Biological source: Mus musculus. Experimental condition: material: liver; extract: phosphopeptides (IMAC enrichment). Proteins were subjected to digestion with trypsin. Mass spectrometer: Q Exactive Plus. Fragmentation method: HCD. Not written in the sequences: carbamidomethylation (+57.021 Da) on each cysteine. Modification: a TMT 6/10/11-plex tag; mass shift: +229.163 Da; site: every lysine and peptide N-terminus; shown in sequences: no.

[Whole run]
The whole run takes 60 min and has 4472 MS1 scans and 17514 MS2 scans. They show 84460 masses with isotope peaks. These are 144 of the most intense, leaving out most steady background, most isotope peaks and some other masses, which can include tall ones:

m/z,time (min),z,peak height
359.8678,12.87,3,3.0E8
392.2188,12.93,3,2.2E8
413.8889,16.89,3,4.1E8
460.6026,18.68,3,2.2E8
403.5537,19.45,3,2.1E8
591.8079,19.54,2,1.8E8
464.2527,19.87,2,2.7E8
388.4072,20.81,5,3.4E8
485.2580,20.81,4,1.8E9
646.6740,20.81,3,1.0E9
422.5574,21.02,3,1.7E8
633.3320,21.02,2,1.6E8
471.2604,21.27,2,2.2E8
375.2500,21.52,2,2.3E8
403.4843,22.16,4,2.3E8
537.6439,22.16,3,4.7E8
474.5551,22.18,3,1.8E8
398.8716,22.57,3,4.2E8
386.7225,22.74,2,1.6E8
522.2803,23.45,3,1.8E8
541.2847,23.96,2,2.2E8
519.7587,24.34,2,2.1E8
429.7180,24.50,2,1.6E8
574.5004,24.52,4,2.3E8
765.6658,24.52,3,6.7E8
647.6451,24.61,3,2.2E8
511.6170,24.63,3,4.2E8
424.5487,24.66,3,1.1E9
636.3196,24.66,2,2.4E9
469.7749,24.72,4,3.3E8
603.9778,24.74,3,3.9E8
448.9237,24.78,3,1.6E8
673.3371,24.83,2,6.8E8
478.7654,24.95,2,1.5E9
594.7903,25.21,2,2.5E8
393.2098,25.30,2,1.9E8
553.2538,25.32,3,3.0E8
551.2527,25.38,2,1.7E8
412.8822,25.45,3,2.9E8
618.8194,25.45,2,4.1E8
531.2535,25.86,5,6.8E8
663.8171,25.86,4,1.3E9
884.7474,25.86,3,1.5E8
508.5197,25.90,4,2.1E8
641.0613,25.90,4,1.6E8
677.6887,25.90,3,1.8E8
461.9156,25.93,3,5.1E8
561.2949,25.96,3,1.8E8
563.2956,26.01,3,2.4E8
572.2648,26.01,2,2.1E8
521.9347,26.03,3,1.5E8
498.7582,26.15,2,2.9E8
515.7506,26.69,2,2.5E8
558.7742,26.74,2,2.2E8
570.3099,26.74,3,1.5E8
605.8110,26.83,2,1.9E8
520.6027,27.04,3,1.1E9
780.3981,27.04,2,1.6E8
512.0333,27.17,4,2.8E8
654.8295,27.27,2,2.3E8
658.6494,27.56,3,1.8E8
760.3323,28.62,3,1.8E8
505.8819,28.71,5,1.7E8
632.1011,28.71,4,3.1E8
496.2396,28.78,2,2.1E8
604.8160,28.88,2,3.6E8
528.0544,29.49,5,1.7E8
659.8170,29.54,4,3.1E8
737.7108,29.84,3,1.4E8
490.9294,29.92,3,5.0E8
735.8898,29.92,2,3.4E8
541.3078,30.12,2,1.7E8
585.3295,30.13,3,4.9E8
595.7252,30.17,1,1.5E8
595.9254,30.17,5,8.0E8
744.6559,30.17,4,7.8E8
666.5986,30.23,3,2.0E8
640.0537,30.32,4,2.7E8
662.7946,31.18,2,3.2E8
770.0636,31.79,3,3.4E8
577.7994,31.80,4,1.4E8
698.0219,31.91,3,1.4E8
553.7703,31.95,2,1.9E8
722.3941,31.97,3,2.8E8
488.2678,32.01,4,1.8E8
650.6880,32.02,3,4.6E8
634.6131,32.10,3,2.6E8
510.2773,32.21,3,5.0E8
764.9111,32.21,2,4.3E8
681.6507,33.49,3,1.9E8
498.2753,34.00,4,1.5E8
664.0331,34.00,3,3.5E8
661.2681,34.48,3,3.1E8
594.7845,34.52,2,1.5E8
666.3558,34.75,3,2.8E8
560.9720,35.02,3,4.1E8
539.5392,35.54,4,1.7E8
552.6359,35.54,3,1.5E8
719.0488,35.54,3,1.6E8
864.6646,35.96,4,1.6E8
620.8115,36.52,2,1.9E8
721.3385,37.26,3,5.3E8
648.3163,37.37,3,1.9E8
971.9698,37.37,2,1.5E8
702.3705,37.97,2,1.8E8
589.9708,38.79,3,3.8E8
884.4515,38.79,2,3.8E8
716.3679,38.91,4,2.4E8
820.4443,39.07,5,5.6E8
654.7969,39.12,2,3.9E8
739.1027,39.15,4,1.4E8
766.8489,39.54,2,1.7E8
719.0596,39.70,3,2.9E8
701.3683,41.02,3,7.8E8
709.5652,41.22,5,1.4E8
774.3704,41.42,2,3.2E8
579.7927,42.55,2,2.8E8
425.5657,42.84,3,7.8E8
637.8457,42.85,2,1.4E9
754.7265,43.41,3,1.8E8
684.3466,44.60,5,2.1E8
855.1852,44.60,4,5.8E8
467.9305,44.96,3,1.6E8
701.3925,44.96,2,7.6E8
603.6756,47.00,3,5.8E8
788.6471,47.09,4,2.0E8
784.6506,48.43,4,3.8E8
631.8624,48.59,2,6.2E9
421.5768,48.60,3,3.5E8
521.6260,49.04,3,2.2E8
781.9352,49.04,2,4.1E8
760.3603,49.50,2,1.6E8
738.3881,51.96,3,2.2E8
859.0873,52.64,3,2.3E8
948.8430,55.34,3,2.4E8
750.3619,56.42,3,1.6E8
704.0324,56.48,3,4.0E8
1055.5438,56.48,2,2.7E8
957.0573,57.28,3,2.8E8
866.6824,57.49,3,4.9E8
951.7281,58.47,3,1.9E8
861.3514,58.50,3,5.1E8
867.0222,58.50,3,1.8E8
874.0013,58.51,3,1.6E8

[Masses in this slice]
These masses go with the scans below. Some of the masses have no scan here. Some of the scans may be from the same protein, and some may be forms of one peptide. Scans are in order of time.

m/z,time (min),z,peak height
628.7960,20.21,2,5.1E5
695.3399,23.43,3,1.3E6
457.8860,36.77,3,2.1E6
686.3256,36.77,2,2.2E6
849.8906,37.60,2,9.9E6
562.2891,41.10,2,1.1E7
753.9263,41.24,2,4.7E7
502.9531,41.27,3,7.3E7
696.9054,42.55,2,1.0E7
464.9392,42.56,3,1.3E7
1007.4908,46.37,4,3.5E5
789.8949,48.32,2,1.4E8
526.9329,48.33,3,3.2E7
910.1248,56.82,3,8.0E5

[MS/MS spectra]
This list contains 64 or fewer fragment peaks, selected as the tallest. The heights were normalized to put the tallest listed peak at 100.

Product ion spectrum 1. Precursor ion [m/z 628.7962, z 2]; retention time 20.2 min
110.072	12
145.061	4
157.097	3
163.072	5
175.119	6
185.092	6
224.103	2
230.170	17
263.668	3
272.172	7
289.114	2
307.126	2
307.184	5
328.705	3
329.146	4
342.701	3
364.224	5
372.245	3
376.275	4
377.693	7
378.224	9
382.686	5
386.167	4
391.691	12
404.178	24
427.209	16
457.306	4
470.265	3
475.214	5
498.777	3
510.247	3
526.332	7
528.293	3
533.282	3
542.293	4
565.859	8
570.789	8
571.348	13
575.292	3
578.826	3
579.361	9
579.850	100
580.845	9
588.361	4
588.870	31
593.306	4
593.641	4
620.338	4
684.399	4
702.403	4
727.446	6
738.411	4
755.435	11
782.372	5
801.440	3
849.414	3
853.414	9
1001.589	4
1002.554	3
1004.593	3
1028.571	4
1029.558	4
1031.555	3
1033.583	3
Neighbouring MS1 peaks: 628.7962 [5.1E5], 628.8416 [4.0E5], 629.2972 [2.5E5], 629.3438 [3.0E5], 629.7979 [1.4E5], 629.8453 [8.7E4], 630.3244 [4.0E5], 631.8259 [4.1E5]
Potential peptides:
  RAS[+79.9663]SAAPSGSG (95%)
Protein: Pantothenate kinase 2, mitochondrial (Pank2, Q7M753)
What each peak is:
y2: 163.07
y4: 307.13
y5: 404.18
y6: 475.21
b2: 457.31
b5: 782.37
b5++: 391.69
b6: 853.41
b6++: 427.21
y2-H2O: 145.06
y4-H2O: 289.11
y5-H2O: 386.17
b3-H3PO4: 526.33
b5-H3PO4: 684.40
b5-H3PO4++: 342.70
b5-H2O++: 382.69
b6-H3PO4: 755.44
b6-H3PO4++: 378.22
b8-H3PO4++: 470.27
b8-H2O++: 510.25
b9-H3PO4++: 498.78
b10-H3PO4++: 542.29
int PSGS: 329.15
tag ion: 230.17

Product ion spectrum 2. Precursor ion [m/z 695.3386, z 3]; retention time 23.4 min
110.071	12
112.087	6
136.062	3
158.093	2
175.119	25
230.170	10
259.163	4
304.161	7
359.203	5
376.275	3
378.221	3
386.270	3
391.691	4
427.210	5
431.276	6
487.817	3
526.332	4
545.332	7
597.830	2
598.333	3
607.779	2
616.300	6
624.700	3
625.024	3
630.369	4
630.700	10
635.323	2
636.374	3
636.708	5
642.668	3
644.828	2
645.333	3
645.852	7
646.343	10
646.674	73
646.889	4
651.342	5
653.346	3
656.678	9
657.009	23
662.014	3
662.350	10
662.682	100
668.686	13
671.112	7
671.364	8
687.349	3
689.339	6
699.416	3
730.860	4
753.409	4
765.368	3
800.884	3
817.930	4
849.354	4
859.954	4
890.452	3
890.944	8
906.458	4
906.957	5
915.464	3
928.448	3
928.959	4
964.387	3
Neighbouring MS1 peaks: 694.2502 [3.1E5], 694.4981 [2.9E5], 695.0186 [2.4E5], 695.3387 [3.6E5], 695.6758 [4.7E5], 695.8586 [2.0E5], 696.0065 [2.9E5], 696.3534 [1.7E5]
Potential peptides:
  RAS[+79.9663]SAAPSGSGEAESVRR (75%)
  RASS[+79.9663]AAPSGSGEAESVRR (25%)
Protein: Pantothenate kinase 2, mitochondrial (Pank2, Q7M753)
What each peak is for the first candidate:
y1: 175.12
y4++: 259.16
y6++: 359.20
y12++: 616.30
y14++: 687.35
y15++: 730.86
b1: 386.27
b5++: 391.69
b6++: 427.21
y1-NH3: 158.09
y16-H3PO4++: 765.37
y17-H3PO4++: 800.88
b3-H3PO4: 526.33
b6-H3PO4++: 378.22
b12-H3PO4++: 635.32
b17-H3PO4++: 906.46
prec-H3PO4+++: 662.68
prec-H2O+++: 689.34
Imm-R-NH3: 112.09
tag ion: 230.17
b17-H3PO4++ iso1: 906.96

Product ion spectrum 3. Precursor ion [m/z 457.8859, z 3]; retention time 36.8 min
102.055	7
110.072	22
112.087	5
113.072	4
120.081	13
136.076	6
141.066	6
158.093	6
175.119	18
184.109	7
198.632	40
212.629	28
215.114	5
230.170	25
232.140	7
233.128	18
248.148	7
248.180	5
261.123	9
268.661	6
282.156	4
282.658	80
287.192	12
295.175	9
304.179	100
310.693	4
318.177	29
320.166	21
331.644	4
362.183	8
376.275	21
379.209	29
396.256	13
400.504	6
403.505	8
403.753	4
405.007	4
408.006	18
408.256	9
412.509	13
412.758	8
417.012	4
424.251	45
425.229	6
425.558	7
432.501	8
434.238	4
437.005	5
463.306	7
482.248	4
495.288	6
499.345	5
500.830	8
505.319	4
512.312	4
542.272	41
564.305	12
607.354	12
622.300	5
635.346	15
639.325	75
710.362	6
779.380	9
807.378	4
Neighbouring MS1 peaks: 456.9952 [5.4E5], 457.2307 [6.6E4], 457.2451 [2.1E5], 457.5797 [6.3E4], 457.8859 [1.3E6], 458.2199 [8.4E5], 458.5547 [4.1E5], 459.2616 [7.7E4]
Potential peptides:
  GHAS[+79.9663]APYFGR (99%)
Protein: NADH dehydrogenase [ubiquinone] 1 alpha subcomplex assembly factor 2 (Ndufaf2, Q59J78)
What each peak is:
y1: 175.12
y2: 232.14
y3: 379.21
y4: 542.27
y5: 639.33
y5++: 320.17
y6: 710.36
b1: 287.19
b2: 424.25
b2++: 212.63
b3: 495.29
b3++: 248.15
b4++: 331.64
y1-NH3: 158.09
y2-NH3: 215.11
y3-NH3: 362.18
y5-NH3: 622.30
y7-H3PO4: 779.38
b4-H3PO4: 564.31
b4-H3PO4++: 282.66
b5-H3PO4: 635.35
b5-H3PO4++: 318.18
a2: 396.26
prec-H3PO4+++: 425.23
int PY-CO: 233.13
int PY: 261.12
Imm-H: 110.07
Imm-R-NH3: 112.09
Imm-F: 120.08
Imm-Y: 136.08
tag ion: 230.17

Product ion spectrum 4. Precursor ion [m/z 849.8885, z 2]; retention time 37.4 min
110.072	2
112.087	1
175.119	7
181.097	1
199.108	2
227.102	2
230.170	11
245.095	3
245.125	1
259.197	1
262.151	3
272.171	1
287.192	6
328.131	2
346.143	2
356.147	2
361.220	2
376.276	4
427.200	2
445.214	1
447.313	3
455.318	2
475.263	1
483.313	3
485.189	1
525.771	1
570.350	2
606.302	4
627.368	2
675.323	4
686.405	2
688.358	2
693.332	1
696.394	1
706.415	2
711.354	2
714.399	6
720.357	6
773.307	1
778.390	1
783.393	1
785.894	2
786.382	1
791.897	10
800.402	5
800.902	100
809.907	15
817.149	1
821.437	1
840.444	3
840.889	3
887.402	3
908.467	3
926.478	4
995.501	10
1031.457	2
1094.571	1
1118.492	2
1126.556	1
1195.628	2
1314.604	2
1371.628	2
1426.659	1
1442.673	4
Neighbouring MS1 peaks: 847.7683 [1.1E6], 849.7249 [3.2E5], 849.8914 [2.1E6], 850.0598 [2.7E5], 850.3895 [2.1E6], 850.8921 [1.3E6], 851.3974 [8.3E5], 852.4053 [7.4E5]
Potential peptides:
  GPVSGSPDS[+79.9663]MNVSR (99%)
Protein: Inhibitor of nuclear factor kappa-B kinase subunit beta (Ikbkb, O88351)
What each peak is:
y1: 175.12
y2: 262.15
y3: 361.22
y4: 475.26
y5: 606.30
y6: 773.31
b1: 287.19
b3: 483.31
b4: 570.35
b5: 627.37
b6: 714.40
b8: 926.48
y2-NH3: 245.13
y6-H3PO4: 675.32
y8-H3PO4: 887.40
y10-H3PO4: 1031.46
y11-H3PO4: 1118.49
y13-H3PO4: 1314.60
b6-H2O: 696.39
b8-H2O: 908.47
b9-H3PO4: 995.50
a1: 259.20
a3: 455.32
a6: 686.41
prec-H3PO4++: 800.90
prec-H2O++: 840.89
Imm-R-NH3: 112.09
tag ion: 230.17

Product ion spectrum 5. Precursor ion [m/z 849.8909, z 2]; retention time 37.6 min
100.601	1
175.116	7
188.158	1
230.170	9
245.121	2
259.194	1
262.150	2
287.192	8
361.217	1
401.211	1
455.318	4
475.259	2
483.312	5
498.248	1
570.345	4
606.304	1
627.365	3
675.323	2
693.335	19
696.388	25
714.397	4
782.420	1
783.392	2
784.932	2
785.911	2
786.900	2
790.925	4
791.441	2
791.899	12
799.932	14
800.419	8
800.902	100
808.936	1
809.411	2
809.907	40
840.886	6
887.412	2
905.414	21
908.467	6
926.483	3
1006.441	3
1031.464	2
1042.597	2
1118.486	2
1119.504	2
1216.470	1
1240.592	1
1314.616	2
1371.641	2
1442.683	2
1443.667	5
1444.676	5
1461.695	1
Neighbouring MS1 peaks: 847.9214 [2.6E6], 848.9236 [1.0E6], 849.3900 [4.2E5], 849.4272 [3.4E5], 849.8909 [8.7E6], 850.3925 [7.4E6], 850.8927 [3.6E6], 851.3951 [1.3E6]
Same precursor as scan 4 and at about the same time. A modification may sit on another residue here, which would move the fragments between the two sites. The peaks in common include scan 4's b3, b4, b5, y1, y2, y3, y4 and y5.
Potential peptides:
  GPVSGS[+79.9663]PDSMNVSR (99%)
Protein: Inhibitor of nuclear factor kappa-B kinase subunit beta (Ikbkb, O88351)
What each peak is:
y1: 175.12
y2: 262.15
y3: 361.22
y4: 475.26
y5: 606.30
y6: 693.34
y8: 905.41
y11: 1216.47
b1: 287.19
b3: 483.31
b4: 570.35
b5: 627.37
b8: 1006.44
y2-NH3: 245.12
y6-H2O: 675.32
y8-H2O: 887.41
y10-H3PO4: 1031.46
y11-H3PO4: 1118.49
y13-H3PO4: 1314.62
b6-H3PO4: 696.39
b8-H3PO4: 908.47
b11-H3PO4: 1240.59
a1: 259.19
a3: 455.32
prec-H3PO4++: 800.90
prec-H2O++: 840.89
tag ion: 230.17

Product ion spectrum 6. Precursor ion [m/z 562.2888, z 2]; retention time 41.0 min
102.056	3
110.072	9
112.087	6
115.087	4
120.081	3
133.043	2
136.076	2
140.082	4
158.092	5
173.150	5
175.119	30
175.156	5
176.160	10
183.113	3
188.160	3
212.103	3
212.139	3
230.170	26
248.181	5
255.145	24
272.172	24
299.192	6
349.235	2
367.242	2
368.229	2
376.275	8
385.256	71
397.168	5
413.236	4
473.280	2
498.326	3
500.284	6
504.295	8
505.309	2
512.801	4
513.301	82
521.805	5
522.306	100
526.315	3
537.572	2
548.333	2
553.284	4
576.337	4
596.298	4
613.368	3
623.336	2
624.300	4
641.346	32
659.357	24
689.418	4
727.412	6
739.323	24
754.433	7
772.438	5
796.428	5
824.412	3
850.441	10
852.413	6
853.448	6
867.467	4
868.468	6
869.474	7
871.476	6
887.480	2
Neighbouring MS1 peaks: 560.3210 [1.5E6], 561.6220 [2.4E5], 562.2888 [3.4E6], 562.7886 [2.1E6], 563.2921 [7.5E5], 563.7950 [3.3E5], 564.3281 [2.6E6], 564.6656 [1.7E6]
Potential peptides:
  S[+79.9663]NIDIPR (99%)
Protein: Membrane-associated phosphatidylinositol transfer protein 2 (Pitpnm2, Q6ZPQ6)
What each peak is:
y1: 175.12
y2: 272.17
y3: 385.26
y4: 500.28
y5: 613.37
y6: 727.41
b1: 397.17
b3: 624.30
b4: 739.32
b5: 852.41
y1-NH3: 158.09
y2-NH3: 255.15
y3-NH3: 368.23
b2-H3PO4: 413.24
b3-H3PO4: 526.32
b4-H3PO4: 641.35
b5-H3PO4: 754.43
a3: 596.30
a5: 824.41
prec-H3PO4++: 513.30
prec-H2O++: 553.28
Imm-R-NH3: 112.09
tag ion: 230.17

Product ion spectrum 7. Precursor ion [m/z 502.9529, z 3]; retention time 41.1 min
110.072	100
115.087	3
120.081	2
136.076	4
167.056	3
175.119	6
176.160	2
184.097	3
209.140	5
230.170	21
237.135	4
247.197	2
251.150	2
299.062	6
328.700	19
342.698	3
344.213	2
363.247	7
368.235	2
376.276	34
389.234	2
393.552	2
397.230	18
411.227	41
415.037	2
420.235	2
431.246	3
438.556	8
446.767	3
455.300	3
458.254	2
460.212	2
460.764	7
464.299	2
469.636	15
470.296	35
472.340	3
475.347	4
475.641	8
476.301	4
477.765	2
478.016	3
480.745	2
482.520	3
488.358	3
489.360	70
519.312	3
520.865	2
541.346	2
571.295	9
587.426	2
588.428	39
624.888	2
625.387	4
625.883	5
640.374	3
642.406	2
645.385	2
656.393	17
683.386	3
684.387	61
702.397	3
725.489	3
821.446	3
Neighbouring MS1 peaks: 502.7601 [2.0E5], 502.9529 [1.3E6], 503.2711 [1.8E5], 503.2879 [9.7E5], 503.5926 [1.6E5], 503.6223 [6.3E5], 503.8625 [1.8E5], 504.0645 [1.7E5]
Potential peptides:
  NSAS[+79.9663]LHVLK (98%)
Protein: Solute carrier organic anion transporter family member 1B2 (Slco1b2, Q9JJL3)
What each peak is:
y1: 376.28
y2: 489.36
y3: 588.43
y4: 725.49
y4++: 363.25
b1: 344.21
b2: 431.25
b6++: 460.21
b5-H3PO4: 684.39
b6-H3PO4: 821.45
b6-H3PO4++: 411.23
b7-H3PO4++: 460.76
prec-H3PO4+++: 470.30
int HV-CO: 209.14
int HV: 237.14
int LH: 251.15
Imm-H: 110.07
tag ion: 230.17

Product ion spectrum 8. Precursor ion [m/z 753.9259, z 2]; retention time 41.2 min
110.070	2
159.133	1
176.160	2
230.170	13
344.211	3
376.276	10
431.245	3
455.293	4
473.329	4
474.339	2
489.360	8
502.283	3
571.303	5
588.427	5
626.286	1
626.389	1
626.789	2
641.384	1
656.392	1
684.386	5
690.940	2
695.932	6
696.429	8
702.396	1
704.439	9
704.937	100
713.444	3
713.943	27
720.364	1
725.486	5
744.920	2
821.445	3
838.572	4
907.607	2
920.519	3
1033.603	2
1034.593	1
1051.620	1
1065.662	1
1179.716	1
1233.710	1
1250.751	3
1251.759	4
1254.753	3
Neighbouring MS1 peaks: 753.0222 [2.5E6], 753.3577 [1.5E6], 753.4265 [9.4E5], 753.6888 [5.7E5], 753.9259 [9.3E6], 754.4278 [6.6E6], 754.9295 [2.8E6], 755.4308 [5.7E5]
Same neutral mass as scan 7, in a different charge state and at about the same time. Shared peaks include scan 7's b1, b2, y1, y2, y3 and y4.
Potential peptides:
  NSAS[+79.9663]LHVLK (99%)
Protein: Solute carrier organic anion transporter family member 1B2 (Slco1b2, Q9JJL3)
What each peak is:
y1: 376.28
y2: 489.36
y3: 588.43
y4: 725.49
y5: 838.57
b1: 344.21
b2: 431.25
b3: 502.28
y8-H3PO4: 1065.66
b4-H3PO4: 571.30
b5-H3PO4: 684.39
b6-H3PO4: 821.45
b7-H3PO4: 920.52
b8-H3PO4: 1033.60
prec-H3PO4++: 704.94
prec-H2O++: 744.92
Imm-H: 110.07
tag ion: 230.17

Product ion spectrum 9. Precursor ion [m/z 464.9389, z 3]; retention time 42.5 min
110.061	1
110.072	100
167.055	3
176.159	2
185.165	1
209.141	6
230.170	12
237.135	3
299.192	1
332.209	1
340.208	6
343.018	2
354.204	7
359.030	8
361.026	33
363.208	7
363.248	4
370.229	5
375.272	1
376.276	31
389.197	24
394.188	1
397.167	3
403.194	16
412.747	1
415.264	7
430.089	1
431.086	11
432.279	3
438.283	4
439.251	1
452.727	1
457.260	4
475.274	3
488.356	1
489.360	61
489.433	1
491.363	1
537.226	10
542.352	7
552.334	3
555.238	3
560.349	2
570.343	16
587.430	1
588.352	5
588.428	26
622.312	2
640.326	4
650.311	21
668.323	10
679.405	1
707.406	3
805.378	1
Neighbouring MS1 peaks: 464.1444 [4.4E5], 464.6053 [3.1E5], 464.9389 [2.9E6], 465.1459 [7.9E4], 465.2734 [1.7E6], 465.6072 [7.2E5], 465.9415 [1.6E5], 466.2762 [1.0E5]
Against scan 7, this peptide measures about 114.04 Da lighter. Recurring here: that scan's y1, y2, y3 and y4++. Shifted by that mass, divided by the ion's charge: that scan's b6++ to 403.19 (b5++ here).
Potential peptides:
  S[+79.9663]ASLHVLK (99%)
Protein: Solute carrier organic anion transporter family member 1B2 (Slco1b2, Q9JJL3)
What each peak is:
y1: 376.28
y2: 489.36
y3: 588.43
y4++: 363.25
b1: 397.17
b3: 555.24
b4: 668.32
b5: 805.38
b5++: 403.19
b6++: 452.73
b2-H3PO4: 370.23
b3-H3PO4: 457.26
b3-H2O: 537.23
b4-H3PO4: 570.34
b4-H2O: 650.31
b5-H3PO4: 707.41
b5-H3PO4++: 354.20
b5-H2O++: 394.19
a4: 640.33
prec-H3PO4+++: 432.28
int HV-CO: 209.14
int HV: 237.14
Imm-H: 110.07
tag ion: 230.17

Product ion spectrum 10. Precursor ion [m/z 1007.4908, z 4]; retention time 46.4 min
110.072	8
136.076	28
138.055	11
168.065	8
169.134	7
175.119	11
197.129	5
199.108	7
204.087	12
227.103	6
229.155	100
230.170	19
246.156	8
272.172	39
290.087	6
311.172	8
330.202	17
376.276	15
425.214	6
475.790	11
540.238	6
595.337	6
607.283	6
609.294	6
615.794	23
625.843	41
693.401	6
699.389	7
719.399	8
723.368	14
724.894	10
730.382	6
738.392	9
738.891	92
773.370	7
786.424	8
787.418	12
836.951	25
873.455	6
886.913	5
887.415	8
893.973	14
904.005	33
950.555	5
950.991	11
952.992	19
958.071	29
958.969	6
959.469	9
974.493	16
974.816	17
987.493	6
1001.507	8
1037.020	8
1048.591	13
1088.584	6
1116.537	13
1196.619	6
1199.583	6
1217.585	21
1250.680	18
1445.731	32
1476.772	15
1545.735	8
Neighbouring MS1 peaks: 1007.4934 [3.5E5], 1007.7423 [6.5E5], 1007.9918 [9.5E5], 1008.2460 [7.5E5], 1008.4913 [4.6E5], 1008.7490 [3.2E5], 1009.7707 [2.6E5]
Potential peptides:
  KFTDEGNPEPVNNN[+0.9840]GYSCVPSDEKNSETPL (85%)
Protein: Solute carrier organic anion transporter family member 1B2 (Slco1b2, Q9JJL3)
What each peak is:
y2: 229.16
y3: 330.20
y11: 1445.73
y11++: 723.37
b4++: 475.79
b7: 1250.68
b7++: 625.84
b9: 1476.77
b9++: 738.89
b10++: 787.42
b11++: 836.95
b12++: 893.97
b13++: 950.99
b15++: 1037.02
b9-NH3++: 730.38
int PV-CO: 169.13
int PV: 197.13
int TP: 199.11
int PE: 227.10
int PVN: 311.17
int PVNN: 425.21
int PVNNN[+0.9840]: 540.24
int PSDEK: 786.42
Imm-Y: 136.08
tag ion: 230.17

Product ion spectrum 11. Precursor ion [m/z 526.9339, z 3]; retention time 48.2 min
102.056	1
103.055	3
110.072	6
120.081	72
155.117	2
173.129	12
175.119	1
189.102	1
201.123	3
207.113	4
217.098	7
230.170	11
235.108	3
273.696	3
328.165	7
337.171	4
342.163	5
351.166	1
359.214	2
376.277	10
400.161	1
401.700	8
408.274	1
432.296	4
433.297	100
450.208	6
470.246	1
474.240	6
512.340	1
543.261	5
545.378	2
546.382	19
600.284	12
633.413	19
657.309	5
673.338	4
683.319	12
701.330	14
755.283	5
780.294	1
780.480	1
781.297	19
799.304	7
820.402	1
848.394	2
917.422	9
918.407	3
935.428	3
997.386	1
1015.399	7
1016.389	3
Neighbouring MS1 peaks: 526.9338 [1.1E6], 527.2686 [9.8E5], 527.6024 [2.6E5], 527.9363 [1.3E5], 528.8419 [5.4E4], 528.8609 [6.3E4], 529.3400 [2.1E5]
Potential peptides:
  EDS[+79.9663]GTFSLGK (99%)
Protein: Interferon-inducible double-stranded RNA-dependent protein kinase activator A (Prkra, Q9WTX2)
What each peak is:
y1: 376.28
y2: 433.30
y3: 546.38
y3++: 273.70
y4: 633.41
y5: 780.48
b1: 359.21
b2: 474.24
b5: 799.30
b3-H3PO4: 543.26
b4-H3PO4: 600.28
b5-H3PO4: 701.33
b5-H2O: 781.30
b6-H3PO4: 848.39
b7-H3PO4: 935.43
b7-H2O: 1015.40
int SL-CO: 173.13
int SL: 201.12
int FS-CO: 207.11
int FS-H2O: 217.10
int FS: 235.11
Imm-E: 102.06
Imm-F: 120.08
tag ion: 230.17

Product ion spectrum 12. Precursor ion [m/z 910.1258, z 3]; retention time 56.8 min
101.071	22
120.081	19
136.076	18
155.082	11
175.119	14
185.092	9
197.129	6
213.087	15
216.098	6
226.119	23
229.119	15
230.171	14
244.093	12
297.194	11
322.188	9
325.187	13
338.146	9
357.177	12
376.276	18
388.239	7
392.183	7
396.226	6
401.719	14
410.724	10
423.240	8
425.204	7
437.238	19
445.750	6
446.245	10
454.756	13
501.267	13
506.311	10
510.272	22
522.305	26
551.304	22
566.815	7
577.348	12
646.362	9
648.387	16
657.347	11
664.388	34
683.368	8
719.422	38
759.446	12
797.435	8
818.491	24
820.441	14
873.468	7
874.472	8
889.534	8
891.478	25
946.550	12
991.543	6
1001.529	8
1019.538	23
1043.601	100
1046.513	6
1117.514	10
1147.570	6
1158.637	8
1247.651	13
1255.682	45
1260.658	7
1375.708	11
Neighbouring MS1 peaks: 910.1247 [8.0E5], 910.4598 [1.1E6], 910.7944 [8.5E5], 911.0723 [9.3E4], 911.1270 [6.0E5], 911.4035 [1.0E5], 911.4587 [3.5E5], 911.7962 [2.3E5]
Potential peptides:
  ASYIS[+79.9663]SAQLDQPDPGAVAAAAIFR (65%)
  ASYISS[+79.9663]AQLDQPDPGAVAAAAIFR (35%)
Protein: Triokinase/FMN cyclase (Tkfc, Q8VC30)
What each peak is for the first candidate:
y1: 175.12
y2: 322.19
y4: 506.31
y5: 577.35
y6: 648.39
y7: 719.42
y8: 818.49
y9: 889.53
y10: 946.55
y11: 1043.60
y11++: 522.31
y12: 1158.64
y13: 1255.68
b2: 388.24
b3: 551.30
b4: 664.39
b8: 1117.51
y14-H2O++: 683.37
b6-H3PO4: 820.44
b7-H3PO4: 891.48
b8-H3PO4: 1019.54
b10-H3PO4: 1247.65
b11-H3PO4: 1375.71
int PG: 155.08
int PD-CO: 185.09
int PD: 213.09
int DQ-CO: 216.10
int QP: 226.12
int LD: 229.12
int DQ: 244.09
int PGAV: 325.19
int QLD: 357.18
int PGAVA: 396.23
Imm-Q: 101.07
Imm-F: 120.08
Imm-Y: 136.08
tag ion: 230.17

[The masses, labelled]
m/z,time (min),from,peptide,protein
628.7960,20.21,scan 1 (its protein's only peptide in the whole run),RAS[+79.9663]SAAPSGSG,Pank2 (rests on one peptide)
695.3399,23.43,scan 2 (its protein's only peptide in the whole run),RAS[+79.9663]SAAPSGSGEAESVRR (site uncertain),Pank2 (rests on one peptide)
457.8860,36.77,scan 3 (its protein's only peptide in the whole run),GHAS[+79.9663]APYFGR,Ndufaf2 (rests on one peptide)
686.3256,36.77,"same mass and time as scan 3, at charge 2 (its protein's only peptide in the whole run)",GHAS[+79.9663]APYFGR,Ndufaf2 (rests on one peptide)
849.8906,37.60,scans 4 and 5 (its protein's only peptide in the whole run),GPVSGS[+79.9663]PDSMNVSR,Ikbkb (rests on one peptide)
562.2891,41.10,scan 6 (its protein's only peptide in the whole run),S[+79.9663]NIDIPR,Pitpnm2 (rests on one peptide)
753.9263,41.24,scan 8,NSAS[+79.9663]LHVLK,Slco1b2
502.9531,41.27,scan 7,NSAS[+79.9663]LHVLK,Slco1b2
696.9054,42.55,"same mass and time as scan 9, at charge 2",S[+79.9663]ASLHVLK,Slco1b2
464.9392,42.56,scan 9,S[+79.9663]ASLHVLK,Slco1b2
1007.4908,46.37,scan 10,KFTDEGNPEPVNNN[+0.9840]GYSCVPSDEKNSETPL,Slco1b2
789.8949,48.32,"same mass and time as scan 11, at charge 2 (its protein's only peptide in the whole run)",EDS[+79.9663]GTFSLGK,Prkra (rests on one peptide)
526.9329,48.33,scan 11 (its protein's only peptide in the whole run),EDS[+79.9663]GTFSLGK,Prkra (rests on one peptide)
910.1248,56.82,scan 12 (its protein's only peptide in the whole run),ASYIS[+79.9663]SAQLDQPDPGAVAAAAIFR (site uncertain),Tkfc (rests on one peptide)

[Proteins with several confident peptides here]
- Scans 1 and 2: 2 peptides of Pantothenate kinase 2, mitochondrial (Pank2, Q7M753). These scans cover residues 53-70 of its 456 residues.
- Scans 7, 8, 9 and 10: 3 peptides of Solute carrier organic anion transporter family member 1B2 (Slco1b2, Q9JJL3). These scans cover residues 287-295 and 660-689 of its 689 residues.